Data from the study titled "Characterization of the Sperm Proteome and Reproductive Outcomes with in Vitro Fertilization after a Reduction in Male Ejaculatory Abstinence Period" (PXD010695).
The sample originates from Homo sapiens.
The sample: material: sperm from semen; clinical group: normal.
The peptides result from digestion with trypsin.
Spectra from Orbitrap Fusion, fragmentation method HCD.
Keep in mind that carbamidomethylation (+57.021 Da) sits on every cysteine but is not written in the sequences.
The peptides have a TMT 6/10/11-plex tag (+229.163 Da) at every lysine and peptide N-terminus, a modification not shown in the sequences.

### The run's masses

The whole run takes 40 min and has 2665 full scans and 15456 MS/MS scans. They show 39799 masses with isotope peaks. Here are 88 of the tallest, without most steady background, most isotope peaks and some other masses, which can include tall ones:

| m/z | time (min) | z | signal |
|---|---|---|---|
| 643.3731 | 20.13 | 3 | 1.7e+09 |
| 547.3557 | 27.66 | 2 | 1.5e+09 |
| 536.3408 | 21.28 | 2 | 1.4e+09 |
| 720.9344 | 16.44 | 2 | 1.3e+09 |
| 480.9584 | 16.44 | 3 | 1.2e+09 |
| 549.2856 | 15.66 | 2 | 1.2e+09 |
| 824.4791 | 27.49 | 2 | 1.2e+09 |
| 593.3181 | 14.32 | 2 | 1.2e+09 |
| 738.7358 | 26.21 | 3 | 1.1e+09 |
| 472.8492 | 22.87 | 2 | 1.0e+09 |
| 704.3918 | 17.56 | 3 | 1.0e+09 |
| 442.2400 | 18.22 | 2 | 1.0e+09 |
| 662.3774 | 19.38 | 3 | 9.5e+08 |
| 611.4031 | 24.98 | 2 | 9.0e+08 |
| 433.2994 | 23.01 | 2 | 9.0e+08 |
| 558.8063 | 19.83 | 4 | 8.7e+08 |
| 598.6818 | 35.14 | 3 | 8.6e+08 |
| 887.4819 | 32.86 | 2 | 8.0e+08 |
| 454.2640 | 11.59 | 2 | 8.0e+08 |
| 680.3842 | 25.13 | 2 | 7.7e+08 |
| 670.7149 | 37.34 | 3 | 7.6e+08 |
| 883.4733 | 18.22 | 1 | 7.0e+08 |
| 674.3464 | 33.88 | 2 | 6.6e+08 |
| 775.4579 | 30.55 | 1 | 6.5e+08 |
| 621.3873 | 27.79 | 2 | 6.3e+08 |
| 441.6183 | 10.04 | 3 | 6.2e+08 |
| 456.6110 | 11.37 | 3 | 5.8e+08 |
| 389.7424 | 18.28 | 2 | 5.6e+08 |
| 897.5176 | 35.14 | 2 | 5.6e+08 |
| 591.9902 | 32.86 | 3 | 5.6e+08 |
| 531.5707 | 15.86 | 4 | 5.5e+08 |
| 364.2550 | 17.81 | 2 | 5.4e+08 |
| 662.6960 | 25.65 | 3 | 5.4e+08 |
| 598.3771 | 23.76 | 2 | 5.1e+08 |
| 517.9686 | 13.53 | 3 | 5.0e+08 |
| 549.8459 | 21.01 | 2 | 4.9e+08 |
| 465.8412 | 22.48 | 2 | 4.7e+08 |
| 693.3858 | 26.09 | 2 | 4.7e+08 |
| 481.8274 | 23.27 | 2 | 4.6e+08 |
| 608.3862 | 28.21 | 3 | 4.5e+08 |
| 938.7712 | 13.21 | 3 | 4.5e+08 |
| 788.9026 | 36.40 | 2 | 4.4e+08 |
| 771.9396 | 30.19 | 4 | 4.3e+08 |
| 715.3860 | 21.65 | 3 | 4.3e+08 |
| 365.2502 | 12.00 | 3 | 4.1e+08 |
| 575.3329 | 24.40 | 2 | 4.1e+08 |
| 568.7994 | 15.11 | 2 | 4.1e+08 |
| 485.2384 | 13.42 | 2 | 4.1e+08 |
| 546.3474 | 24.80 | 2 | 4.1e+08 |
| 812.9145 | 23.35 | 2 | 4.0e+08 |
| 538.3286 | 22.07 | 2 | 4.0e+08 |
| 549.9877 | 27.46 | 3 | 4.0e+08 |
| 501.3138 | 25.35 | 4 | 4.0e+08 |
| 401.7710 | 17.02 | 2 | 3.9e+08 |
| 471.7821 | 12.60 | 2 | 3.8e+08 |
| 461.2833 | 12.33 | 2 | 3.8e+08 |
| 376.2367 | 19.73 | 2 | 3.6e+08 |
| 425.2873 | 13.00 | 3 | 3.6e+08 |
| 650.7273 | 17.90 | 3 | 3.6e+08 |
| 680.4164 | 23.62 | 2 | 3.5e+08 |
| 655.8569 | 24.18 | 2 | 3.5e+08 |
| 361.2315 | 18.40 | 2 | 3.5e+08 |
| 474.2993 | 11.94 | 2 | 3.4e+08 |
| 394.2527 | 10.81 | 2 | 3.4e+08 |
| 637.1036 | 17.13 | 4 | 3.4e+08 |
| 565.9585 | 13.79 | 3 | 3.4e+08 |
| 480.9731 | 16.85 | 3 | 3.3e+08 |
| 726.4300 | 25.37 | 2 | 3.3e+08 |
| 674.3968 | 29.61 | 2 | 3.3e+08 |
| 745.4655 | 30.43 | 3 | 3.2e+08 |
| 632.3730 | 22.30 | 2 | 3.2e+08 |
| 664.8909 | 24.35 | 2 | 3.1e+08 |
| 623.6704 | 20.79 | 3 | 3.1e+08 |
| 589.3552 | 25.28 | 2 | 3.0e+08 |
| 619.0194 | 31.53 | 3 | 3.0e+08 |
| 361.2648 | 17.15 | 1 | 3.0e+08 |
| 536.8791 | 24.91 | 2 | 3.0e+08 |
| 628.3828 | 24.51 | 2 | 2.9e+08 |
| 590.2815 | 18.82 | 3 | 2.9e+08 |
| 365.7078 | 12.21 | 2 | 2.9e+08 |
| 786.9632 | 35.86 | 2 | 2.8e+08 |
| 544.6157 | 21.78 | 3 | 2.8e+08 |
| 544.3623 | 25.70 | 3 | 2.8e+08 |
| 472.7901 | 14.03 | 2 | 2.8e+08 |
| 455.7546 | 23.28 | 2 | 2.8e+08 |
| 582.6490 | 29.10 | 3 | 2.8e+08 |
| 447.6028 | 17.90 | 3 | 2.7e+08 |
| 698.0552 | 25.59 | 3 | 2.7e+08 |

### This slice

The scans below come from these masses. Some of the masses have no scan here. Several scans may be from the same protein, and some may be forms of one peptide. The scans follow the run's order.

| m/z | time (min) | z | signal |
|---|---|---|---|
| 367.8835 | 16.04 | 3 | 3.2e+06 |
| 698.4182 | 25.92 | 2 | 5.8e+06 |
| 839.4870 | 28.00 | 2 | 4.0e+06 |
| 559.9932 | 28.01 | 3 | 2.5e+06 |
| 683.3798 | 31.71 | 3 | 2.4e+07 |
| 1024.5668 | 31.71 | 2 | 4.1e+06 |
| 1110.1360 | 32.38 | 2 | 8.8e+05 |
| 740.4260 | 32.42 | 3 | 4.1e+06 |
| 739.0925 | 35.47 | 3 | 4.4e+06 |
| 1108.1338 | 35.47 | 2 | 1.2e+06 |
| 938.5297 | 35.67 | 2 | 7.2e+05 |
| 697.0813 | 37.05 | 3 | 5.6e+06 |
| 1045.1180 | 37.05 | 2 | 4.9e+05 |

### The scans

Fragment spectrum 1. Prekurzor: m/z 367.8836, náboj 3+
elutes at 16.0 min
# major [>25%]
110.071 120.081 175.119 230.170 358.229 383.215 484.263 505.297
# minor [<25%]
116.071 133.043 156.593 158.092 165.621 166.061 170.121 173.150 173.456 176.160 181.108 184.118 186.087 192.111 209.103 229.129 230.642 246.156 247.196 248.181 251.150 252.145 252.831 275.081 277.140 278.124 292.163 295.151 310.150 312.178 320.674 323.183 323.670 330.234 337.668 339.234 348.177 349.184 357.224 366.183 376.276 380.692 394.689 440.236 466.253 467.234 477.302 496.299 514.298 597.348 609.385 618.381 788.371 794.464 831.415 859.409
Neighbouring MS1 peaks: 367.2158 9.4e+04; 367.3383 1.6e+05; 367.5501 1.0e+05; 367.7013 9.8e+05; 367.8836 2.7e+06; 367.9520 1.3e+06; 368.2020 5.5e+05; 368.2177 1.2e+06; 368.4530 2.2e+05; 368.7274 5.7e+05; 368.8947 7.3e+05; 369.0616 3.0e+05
Interpretation: QFLTAHR
Assignment confidence: 99%
Source protein: Protoporphyrinogen oxidase (PPOX, P50336)
Fragment matches: b1 at 358.229, immonium F at 120.081, b2 at 505.297, y1 at 175.119, immonium H at 110.071, y3 at 383.215, y4 at 484.263, intact tag at 230.170, a1 at 330.234, a2 at 477.302, internal AH at 209.103, y2 at 312.178, y3(2+) at 192.111, y2-NH3 at 295.151, y1-NH3 at 158.092, b3 at 618.381, internal TAH at 310.150, y2(2+) at 156.593, y5 at 597.348, internal AH-CO at 181.108, y4-NH3 at 467.234, y4-H2O at 466.253
Likely also present: HFCGGALIHAR, 4+, precursor 367.70. Ions: y2 at 246.156, y4 at 496.299, b2 at 514.298, y5 at 609.385, b5 at 788.371, y8 at 794.464, b6 at 859.409

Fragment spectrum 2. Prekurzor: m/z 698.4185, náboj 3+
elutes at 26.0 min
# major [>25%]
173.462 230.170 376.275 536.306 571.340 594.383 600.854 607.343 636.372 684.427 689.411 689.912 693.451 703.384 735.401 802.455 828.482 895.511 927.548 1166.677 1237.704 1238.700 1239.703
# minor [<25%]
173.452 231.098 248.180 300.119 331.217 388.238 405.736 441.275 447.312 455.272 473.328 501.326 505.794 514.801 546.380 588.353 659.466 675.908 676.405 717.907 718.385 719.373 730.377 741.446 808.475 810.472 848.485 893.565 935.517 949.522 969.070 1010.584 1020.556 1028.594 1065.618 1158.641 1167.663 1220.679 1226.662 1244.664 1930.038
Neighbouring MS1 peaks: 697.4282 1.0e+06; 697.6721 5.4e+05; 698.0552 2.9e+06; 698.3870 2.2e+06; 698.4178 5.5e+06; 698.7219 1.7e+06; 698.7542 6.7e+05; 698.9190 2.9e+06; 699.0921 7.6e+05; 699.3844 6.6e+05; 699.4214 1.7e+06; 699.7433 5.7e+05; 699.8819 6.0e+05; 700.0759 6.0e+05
Interpretation: DKGEIAQAYIGLK
Assignment confidence: 35%
Source protein: Unconventional myosin-Va (MYO5A, Q9Y4I1), if the peptide is right
Fragment matches: intact tag at 230.170, y1 at 376.275, b7(2+) at 600.854, b8(2+) at 636.372, y3 at 546.380, b9(2+) at 717.907, y4 at 659.466, y6 at 893.565
Likely also present: VNQIGSVTESIQACK, 3+, precursor 698.05. Ions: y2 at 536.306, b3 at 571.340, y3 at 607.343, b4 at 684.427, y4 at 735.401, b5 at 741.446, b6 at 828.482, y5 at 848.485, b7 at 927.548, y6 at 935.517, b8 at 1028.594, b10 at 1244.664

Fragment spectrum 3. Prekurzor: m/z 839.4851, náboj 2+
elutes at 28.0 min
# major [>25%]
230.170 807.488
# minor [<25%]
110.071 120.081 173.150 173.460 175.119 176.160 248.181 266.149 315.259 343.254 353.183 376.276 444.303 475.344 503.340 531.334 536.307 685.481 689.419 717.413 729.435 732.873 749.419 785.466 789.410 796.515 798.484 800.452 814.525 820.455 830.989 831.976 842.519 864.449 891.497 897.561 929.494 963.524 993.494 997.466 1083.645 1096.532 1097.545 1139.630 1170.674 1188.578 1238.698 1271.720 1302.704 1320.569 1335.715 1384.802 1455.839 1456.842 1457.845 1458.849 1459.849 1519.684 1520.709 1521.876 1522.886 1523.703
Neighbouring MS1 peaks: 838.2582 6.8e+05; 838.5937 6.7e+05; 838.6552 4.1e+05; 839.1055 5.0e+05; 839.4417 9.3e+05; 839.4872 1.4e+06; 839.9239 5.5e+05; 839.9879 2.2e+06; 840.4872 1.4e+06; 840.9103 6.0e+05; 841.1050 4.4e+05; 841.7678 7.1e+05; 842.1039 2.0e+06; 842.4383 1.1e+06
Interpretation: ITSWM[Oxidation]EPIVK
Assignment confidence: 99%
Source protein: Phosphatidylethanolamine-binding protein 4 (PEBP4, Q96S96)
Fragment matches: precursor-CH4SO(2+) at 807.488, intact tag at 230.170, y4 at 685.481, y1 at 376.276, b1 at 343.254, a4 at 689.419, b6-CH4SO at 929.494, a1 at 315.259, y2 at 475.344, b3 at 531.334, b4 at 717.413, b2 at 444.303, y9-CH4SO at 1271.720, y6-CH4SO at 897.561, y5 at 814.525, b6 at 993.494, b5-CH4SO at 800.452, b8-CH4SO at 1139.630, y8-CH4SO at 1170.674, y7-CH4SO at 1083.645, y9 at 1335.715, b9 at 1302.704, a3 at 503.340, y5-H2O at 796.515, b5 at 864.449, b9-CH4SO at 1238.698

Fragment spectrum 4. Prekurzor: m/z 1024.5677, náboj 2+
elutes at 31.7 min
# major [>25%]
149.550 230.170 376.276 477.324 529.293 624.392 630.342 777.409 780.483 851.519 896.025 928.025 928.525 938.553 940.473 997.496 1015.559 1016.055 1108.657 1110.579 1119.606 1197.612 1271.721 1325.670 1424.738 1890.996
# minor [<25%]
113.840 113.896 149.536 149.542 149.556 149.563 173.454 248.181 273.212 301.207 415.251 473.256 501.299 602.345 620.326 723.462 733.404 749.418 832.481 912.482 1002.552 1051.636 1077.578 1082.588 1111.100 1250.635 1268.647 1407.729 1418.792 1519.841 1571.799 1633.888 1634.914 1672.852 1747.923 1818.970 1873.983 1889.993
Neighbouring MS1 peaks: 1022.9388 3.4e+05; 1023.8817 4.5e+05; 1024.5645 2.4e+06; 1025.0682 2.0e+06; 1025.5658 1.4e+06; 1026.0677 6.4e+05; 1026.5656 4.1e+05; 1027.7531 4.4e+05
Interpretation: ANNTFYGLSAGVFTK
Assignment confidence: 99%
Source protein: Aldehyde dehydrogenase 1A1 (ALDH1A1, P00352)
Fragment matches: intact tag at 230.170, precursor-NH3(2+) at 1016.055, y7 at 938.553, y1 at 376.276, y9 at 1108.657, y3 at 624.392, b5 at 777.409, b6 at 940.473, b4 at 630.342, b7 at 997.496, y10 at 1271.721, y5 at 780.483, y2 at 477.324, b8 at 1110.579, precursor-H2O(2+) at 1015.559, y6 at 851.519, b3 at 529.293, b12 at 1424.738, b11 at 1325.670, b9 at 1197.612, b1 at 301.207, y11 at 1418.792, b2 at 415.251, a5 at 749.418, y8 at 1051.636, a4 at 602.345, b10 at 1268.647, a8 at 1082.588, a1 at 273.212, a6 at 912.482, a3 at 501.299, y12 at 1519.841, b13 at 1571.799, y14 at 1747.923, y4 at 723.462, y13 at 1633.888, b14 at 1672.852, b10-H2O at 1250.635

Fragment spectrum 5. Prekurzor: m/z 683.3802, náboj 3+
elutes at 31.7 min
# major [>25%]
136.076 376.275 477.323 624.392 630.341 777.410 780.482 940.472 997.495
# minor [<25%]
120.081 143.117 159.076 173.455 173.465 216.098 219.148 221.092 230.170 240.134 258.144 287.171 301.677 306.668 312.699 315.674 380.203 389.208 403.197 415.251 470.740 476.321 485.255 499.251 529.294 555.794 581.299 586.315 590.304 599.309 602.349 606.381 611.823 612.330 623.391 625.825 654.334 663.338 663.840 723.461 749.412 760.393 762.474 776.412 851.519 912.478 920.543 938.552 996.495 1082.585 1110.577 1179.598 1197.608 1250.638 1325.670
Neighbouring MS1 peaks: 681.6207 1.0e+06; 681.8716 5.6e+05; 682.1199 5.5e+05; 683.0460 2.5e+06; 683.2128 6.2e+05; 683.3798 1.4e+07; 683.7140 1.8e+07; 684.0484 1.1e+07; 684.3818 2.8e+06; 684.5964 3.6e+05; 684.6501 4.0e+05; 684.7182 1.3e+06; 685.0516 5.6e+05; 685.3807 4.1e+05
Same neutral mass as scan 4, at another charge and at about the same time. The peaks in common include that scan's b11, y1, y2, y3, y4, y5, y6 and y7.
Interpretation: ANNTFYGLSAGVFTK
Assignment confidence: 99%
Source protein: Aldehyde dehydrogenase 1A1 (ALDH1A1, P00352)
Fragment matches: y3 at 624.392, b7 at 997.495, b5 at 777.410, y2 at 477.323, y5 at 780.482, y1 at 376.275, b4 at 630.341, immonium Y at 136.076, b6 at 940.472, immonium F at 120.081, y4 at 723.461, y7 at 938.552, b8 at 1110.577, y6 at 851.519, b11 at 1325.670, b4-H2O at 612.330, internal GLS-H2O at 240.134, intact tag at 230.170, b3 at 529.294, a5 at 749.412, internal NT at 216.098, a6 at 912.478, y3-H2O at 606.381, a8 at 1082.585, internal YG at 221.092, b9 at 1197.608, b9-H2O at 1179.598, internal GLS at 258.144, y5-H2O at 762.474, a4 at 602.349, internal SA at 159.076, b10-H2O at 1250.638, y7-H2O at 920.543, y3(2+) at 312.699, b2 at 415.251

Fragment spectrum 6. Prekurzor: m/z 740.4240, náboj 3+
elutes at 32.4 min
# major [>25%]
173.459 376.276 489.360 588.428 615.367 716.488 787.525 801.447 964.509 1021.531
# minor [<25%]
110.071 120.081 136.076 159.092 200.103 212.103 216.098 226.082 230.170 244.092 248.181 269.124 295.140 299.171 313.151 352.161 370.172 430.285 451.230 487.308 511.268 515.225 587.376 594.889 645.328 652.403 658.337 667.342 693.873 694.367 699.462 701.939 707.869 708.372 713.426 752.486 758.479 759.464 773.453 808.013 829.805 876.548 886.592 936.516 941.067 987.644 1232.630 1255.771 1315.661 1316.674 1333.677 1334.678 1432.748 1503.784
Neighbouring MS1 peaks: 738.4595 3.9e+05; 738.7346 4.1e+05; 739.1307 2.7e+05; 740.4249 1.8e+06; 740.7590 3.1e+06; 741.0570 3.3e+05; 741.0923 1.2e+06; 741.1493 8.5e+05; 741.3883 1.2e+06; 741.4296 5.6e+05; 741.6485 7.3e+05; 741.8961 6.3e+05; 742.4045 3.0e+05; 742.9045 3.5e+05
Interpretation: SIGQWYGPNTVAQVLK
Assignment confidence: 99%
Source protein: Cysteine protease ATG4B (ATG4B, Q9Y4P1)
Fragment matches: y2 at 489.360, y5 at 787.525, b6 at 964.509, b7 at 1021.531, b5 at 801.447, y1 at 376.276, y3 at 588.428, b4 at 615.367, y4 at 716.488, intact tag at 230.170, immonium Y at 136.076, internal PNT-H2O at 295.140, a5 at 773.453, internal PNT at 313.151, y6 at 886.592, immonium W at 159.092, a6 at 936.516, internal PN at 212.103, internal AQ at 200.103, internal GPNT at 370.172, y4-NH3 at 699.462, internal GPN at 269.124, b9 at 1232.630, a4 at 587.376, b3 at 487.308, b2 at 430.285, internal IGQ at 299.171, b10 M+1 at 1334.678, b10-H2O M+1 at 1316.674, y7 at 987.644, b10 at 1333.677, b10-H2O at 1315.661, b12 at 1503.784, b11 at 1432.748, internal NT at 216.098

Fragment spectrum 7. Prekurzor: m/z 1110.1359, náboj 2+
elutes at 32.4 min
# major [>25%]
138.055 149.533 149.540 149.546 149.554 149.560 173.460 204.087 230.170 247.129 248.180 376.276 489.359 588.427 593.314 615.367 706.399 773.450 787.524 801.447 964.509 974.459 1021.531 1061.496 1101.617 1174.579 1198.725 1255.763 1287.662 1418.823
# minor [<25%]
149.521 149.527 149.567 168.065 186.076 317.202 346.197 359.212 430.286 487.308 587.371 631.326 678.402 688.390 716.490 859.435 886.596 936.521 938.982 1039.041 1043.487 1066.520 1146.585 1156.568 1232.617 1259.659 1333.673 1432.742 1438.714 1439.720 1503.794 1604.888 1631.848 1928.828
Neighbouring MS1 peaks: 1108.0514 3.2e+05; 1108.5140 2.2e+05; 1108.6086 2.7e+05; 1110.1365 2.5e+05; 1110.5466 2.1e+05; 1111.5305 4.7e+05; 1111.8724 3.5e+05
The same neutral mass as scan 6, at another charge and at about the same time. The peaks in common include scan 6's b11, b12, y1, y2, y3, y4, y5 and y6.
Interpretation: SIGQWYGPNTVAQVLK
Assignment confidence: 99%
Source protein: Cysteine protease ATG4B (ATG4B, Q9Y4P1)
Fragment matches: intact tag at 230.170, y10 at 1255.763, y1 at 376.276, b6 at 964.509, b5 at 801.447, b4 at 615.367, b7 at 1021.531, precursor-NH3(2+) at 1101.617, y2 at 489.359, y11 at 1418.823, y5 at 787.524, a5 at 773.450, y9 at 1198.725, y3 at 588.427, b2 at 430.286, y4 at 716.490, b1 at 317.202, a4 at 587.371, b13 at 1631.848, b10 at 1333.673, y12 at 1604.888, b11 at 1432.742, b3 at 487.308, b12 at 1503.794, b9 at 1232.617, y6 at 886.596

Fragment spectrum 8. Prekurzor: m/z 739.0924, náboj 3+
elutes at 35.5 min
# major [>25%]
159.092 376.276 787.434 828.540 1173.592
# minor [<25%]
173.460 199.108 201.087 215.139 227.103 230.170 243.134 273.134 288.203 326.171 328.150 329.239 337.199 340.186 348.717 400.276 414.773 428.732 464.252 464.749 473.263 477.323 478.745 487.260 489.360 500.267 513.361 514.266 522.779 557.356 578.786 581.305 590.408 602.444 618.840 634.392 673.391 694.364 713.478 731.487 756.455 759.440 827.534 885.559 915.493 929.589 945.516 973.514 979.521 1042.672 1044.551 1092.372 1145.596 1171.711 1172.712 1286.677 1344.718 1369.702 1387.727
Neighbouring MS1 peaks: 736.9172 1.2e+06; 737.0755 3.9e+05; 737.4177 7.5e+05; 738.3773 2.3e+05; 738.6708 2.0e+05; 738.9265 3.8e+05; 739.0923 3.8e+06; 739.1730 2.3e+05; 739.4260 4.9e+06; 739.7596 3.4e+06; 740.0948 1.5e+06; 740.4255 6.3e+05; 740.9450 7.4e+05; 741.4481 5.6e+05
Interpretation: VALCNWAELTPELLK
Assignment confidence: 99%
Source protein: Ropporin-1B (ROPN1B, Q9BZX4)
Fragment matches: y5 at 828.540, b5 at 787.434, b8 at 1173.592, immonium W at 159.092, y1 at 376.276, y2 at 489.360, y3 at 602.444, b6 at 973.514, y6 at 929.589, internal PE at 227.103, b7 at 1044.551, b4 at 673.391, b3 at 513.361, y4 at 731.487, y5(2+) at 414.773, intact tag at 230.170, internal PEL at 340.186, b10 at 1387.727, internal TP at 199.108, a6 at 945.516, internal AE at 201.087, b9 at 1286.677, b2 at 400.276, internal LT at 215.139, b1 at 329.239, y7 at 1042.672, a8 at 1145.596, y8 M+1 at 1172.712, y8 at 1171.711, internal EL at 243.134, internal TPE at 328.150, a5 at 759.440, y4-H2O at 713.478

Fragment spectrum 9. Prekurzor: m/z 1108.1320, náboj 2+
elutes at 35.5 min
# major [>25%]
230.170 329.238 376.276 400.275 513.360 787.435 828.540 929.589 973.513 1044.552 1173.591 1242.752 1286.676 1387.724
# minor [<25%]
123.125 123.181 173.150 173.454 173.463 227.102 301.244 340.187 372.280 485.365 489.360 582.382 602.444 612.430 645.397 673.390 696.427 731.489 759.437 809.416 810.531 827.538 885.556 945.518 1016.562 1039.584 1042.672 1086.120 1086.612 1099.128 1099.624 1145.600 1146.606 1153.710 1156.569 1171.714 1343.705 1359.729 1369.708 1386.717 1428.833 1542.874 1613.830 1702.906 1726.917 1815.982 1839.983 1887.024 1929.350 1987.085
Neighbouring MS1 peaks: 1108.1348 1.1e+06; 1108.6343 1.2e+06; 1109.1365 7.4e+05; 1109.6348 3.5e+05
Same neutral mass as scan 8, in a different charge state and at about the same time. Shared peaks include scan 8's y1, y2, y3, y4, y5, y6, y7 and y8.
Interpretation: VALCNWAELTPELLK
Assignment confidence: 99%
Source protein: Ropporin-1B (ROPN1B, Q9BZX4)
Fragment matches: y5 at 828.540, y1 at 376.276, b8 at 1173.591, intact tag at 230.170, b10 at 1387.724, b9 at 1286.676, y6 at 929.589, b1 at 329.238, b2 at 400.275, b5 at 787.435, b3 at 513.360, b7 at 1044.552, b6 at 973.513, y9 at 1242.752, precursor-NH3(2+) at 1099.624, y8 at 1171.714, y7 at 1042.672, b4 at 673.390, y3 at 602.444, y2 at 489.360, a6 at 945.518, a1 at 301.244, precursor-H2O(2+) at 1099.128, y10 at 1428.833, y12 at 1702.906, y14 at 1887.024, a5 at 759.437, b12 at 1613.830, a4 at 645.397, y13 at 1815.982, y11 at 1542.874, b10-H2O at 1369.708, a3 at 485.365, b13 at 1726.917, b14 at 1839.983, a10 at 1359.729, a2 at 372.280, internal PE at 227.102, internal PEL at 340.187, a8 M+1 at 1146.606, y8-H2O at 1153.710, y4 at 731.489, a8 at 1145.600, a7 at 1016.562, b8-NH3 at 1156.569, y5-H2O at 810.531

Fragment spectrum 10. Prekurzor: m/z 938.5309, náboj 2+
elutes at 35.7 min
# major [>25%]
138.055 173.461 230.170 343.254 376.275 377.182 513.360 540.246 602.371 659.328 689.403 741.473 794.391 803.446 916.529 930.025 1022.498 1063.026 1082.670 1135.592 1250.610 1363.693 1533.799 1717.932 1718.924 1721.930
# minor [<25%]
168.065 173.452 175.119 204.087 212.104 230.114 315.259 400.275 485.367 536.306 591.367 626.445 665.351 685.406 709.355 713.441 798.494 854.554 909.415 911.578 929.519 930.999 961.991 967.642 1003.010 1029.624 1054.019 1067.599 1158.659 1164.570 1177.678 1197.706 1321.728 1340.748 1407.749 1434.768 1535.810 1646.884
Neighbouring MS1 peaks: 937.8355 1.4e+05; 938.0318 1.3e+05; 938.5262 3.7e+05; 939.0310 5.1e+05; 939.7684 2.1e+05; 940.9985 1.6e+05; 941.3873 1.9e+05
Interpretation: LGILDLLDEECK
Assignment confidence: 99%
Source protein: Unconventional myosin-Va (MYO5A, Q9Y4I1) (or a close relative)
Fragment matches: intact tag at 230.170, b5 at 741.473, y1 at 376.275, y7 at 1135.592, y4 at 794.391, b1 at 343.254, b8 at 1082.670, y9 at 1363.693, b3 at 513.360, y11 at 1533.799, precursor-NH3(2+) at 930.025, y6 at 1022.498, y8 at 1250.610, b2 at 400.275, y2 at 536.306, y5 at 909.415, b7 at 967.642, b6 at 854.554, y3 at 665.351, a1 at 315.259, a3 at 485.367, b10 at 1340.748, precursor-H2O(2+) at 929.519, b4 at 626.445

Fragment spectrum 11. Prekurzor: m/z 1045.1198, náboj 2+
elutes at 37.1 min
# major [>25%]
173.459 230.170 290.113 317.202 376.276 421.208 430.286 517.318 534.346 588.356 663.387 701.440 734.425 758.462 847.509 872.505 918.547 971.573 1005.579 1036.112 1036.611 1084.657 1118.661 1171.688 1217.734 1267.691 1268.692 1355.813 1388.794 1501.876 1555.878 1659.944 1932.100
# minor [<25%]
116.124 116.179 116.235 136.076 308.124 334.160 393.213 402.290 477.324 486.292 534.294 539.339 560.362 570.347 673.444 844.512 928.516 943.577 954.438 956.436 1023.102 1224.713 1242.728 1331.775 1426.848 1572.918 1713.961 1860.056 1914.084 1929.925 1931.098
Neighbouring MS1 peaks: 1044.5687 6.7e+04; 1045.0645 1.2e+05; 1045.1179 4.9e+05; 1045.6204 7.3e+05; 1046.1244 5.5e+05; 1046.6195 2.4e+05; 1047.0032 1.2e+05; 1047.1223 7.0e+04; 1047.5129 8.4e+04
Interpretation: SLSALGNVISALAEGTK
Assignment confidence: 99%
Source protein: Kinesin heavy chain isoform 5C (KIF5C, O60282) (or a close relative)
Fragment matches: precursor-NH3(2+) at 1036.611, b4 at 588.356, y8 at 1005.579, b5 at 701.440, intact tag at 230.170, y3 at 534.346, b8 at 971.573, b7 at 872.505, y9 at 1118.661, b9 at 1084.657, y12 at 1388.794, y1 at 376.276, y5 at 734.425, precursor-H2O(2+) at 1036.112, b3 at 517.318, y4 at 663.387, b6 at 758.462, b1 at 317.202, y6 at 847.509, y7 at 918.547, b2 at 430.286, b14 at 1555.878, y13 at 1501.876, b12 at 1355.813, b10 at 1171.688, y15 at 1659.944, y10 at 1217.734, b11 at 1242.728, b13 at 1426.848, a4 at 560.362, y11 at 1331.775, b11-H2O at 1224.713, y2 at 477.324, a2 at 402.290, y14 at 1572.918, a8 at 943.577, b4-H2O at 570.347, a7 at 844.512, a5 at 673.444, b16 at 1713.961

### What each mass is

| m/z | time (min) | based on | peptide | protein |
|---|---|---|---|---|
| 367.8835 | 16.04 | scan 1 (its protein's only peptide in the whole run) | QFLTAHR | PPOX (rests on one peptide) |
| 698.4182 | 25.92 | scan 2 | DKGEIAQAYIGLK (only a guess) | MYO5A, if the peptide is right |
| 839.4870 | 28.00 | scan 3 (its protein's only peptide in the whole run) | ITSWM[Oxidation]EPIVK | PEBP4 (rests on one peptide) |
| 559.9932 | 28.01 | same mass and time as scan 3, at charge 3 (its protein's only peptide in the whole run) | ITSWM[Oxidation]EPIVK | PEBP4 (rests on one peptide) |
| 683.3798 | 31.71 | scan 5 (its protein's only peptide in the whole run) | ANNTFYGLSAGVFTK | ALDH1A1 (rests on one peptide) |
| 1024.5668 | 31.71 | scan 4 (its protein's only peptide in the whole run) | ANNTFYGLSAGVFTK | ALDH1A1 (rests on one peptide) |
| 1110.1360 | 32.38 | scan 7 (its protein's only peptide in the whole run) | SIGQWYGPNTVAQVLK | ATG4B (rests on one peptide) |
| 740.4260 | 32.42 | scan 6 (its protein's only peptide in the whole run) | SIGQWYGPNTVAQVLK | ATG4B (rests on one peptide) |
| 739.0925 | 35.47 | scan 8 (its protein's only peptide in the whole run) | VALCNWAELTPELLK | ROPN1B (rests on one peptide) |
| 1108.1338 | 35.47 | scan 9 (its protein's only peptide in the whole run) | VALCNWAELTPELLK | ROPN1B (rests on one peptide) |
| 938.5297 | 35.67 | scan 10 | LGILDLLDEECK | MYO5A (or a close relative) |
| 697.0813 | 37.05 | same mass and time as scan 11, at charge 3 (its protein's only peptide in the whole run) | SLSALGNVISALAEGTK | KIF5C (or a close relative) (rests on one peptide) |
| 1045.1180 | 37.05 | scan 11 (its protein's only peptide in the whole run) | SLSALGNVISALAEGTK | KIF5C (or a close relative) (rests on one peptide) |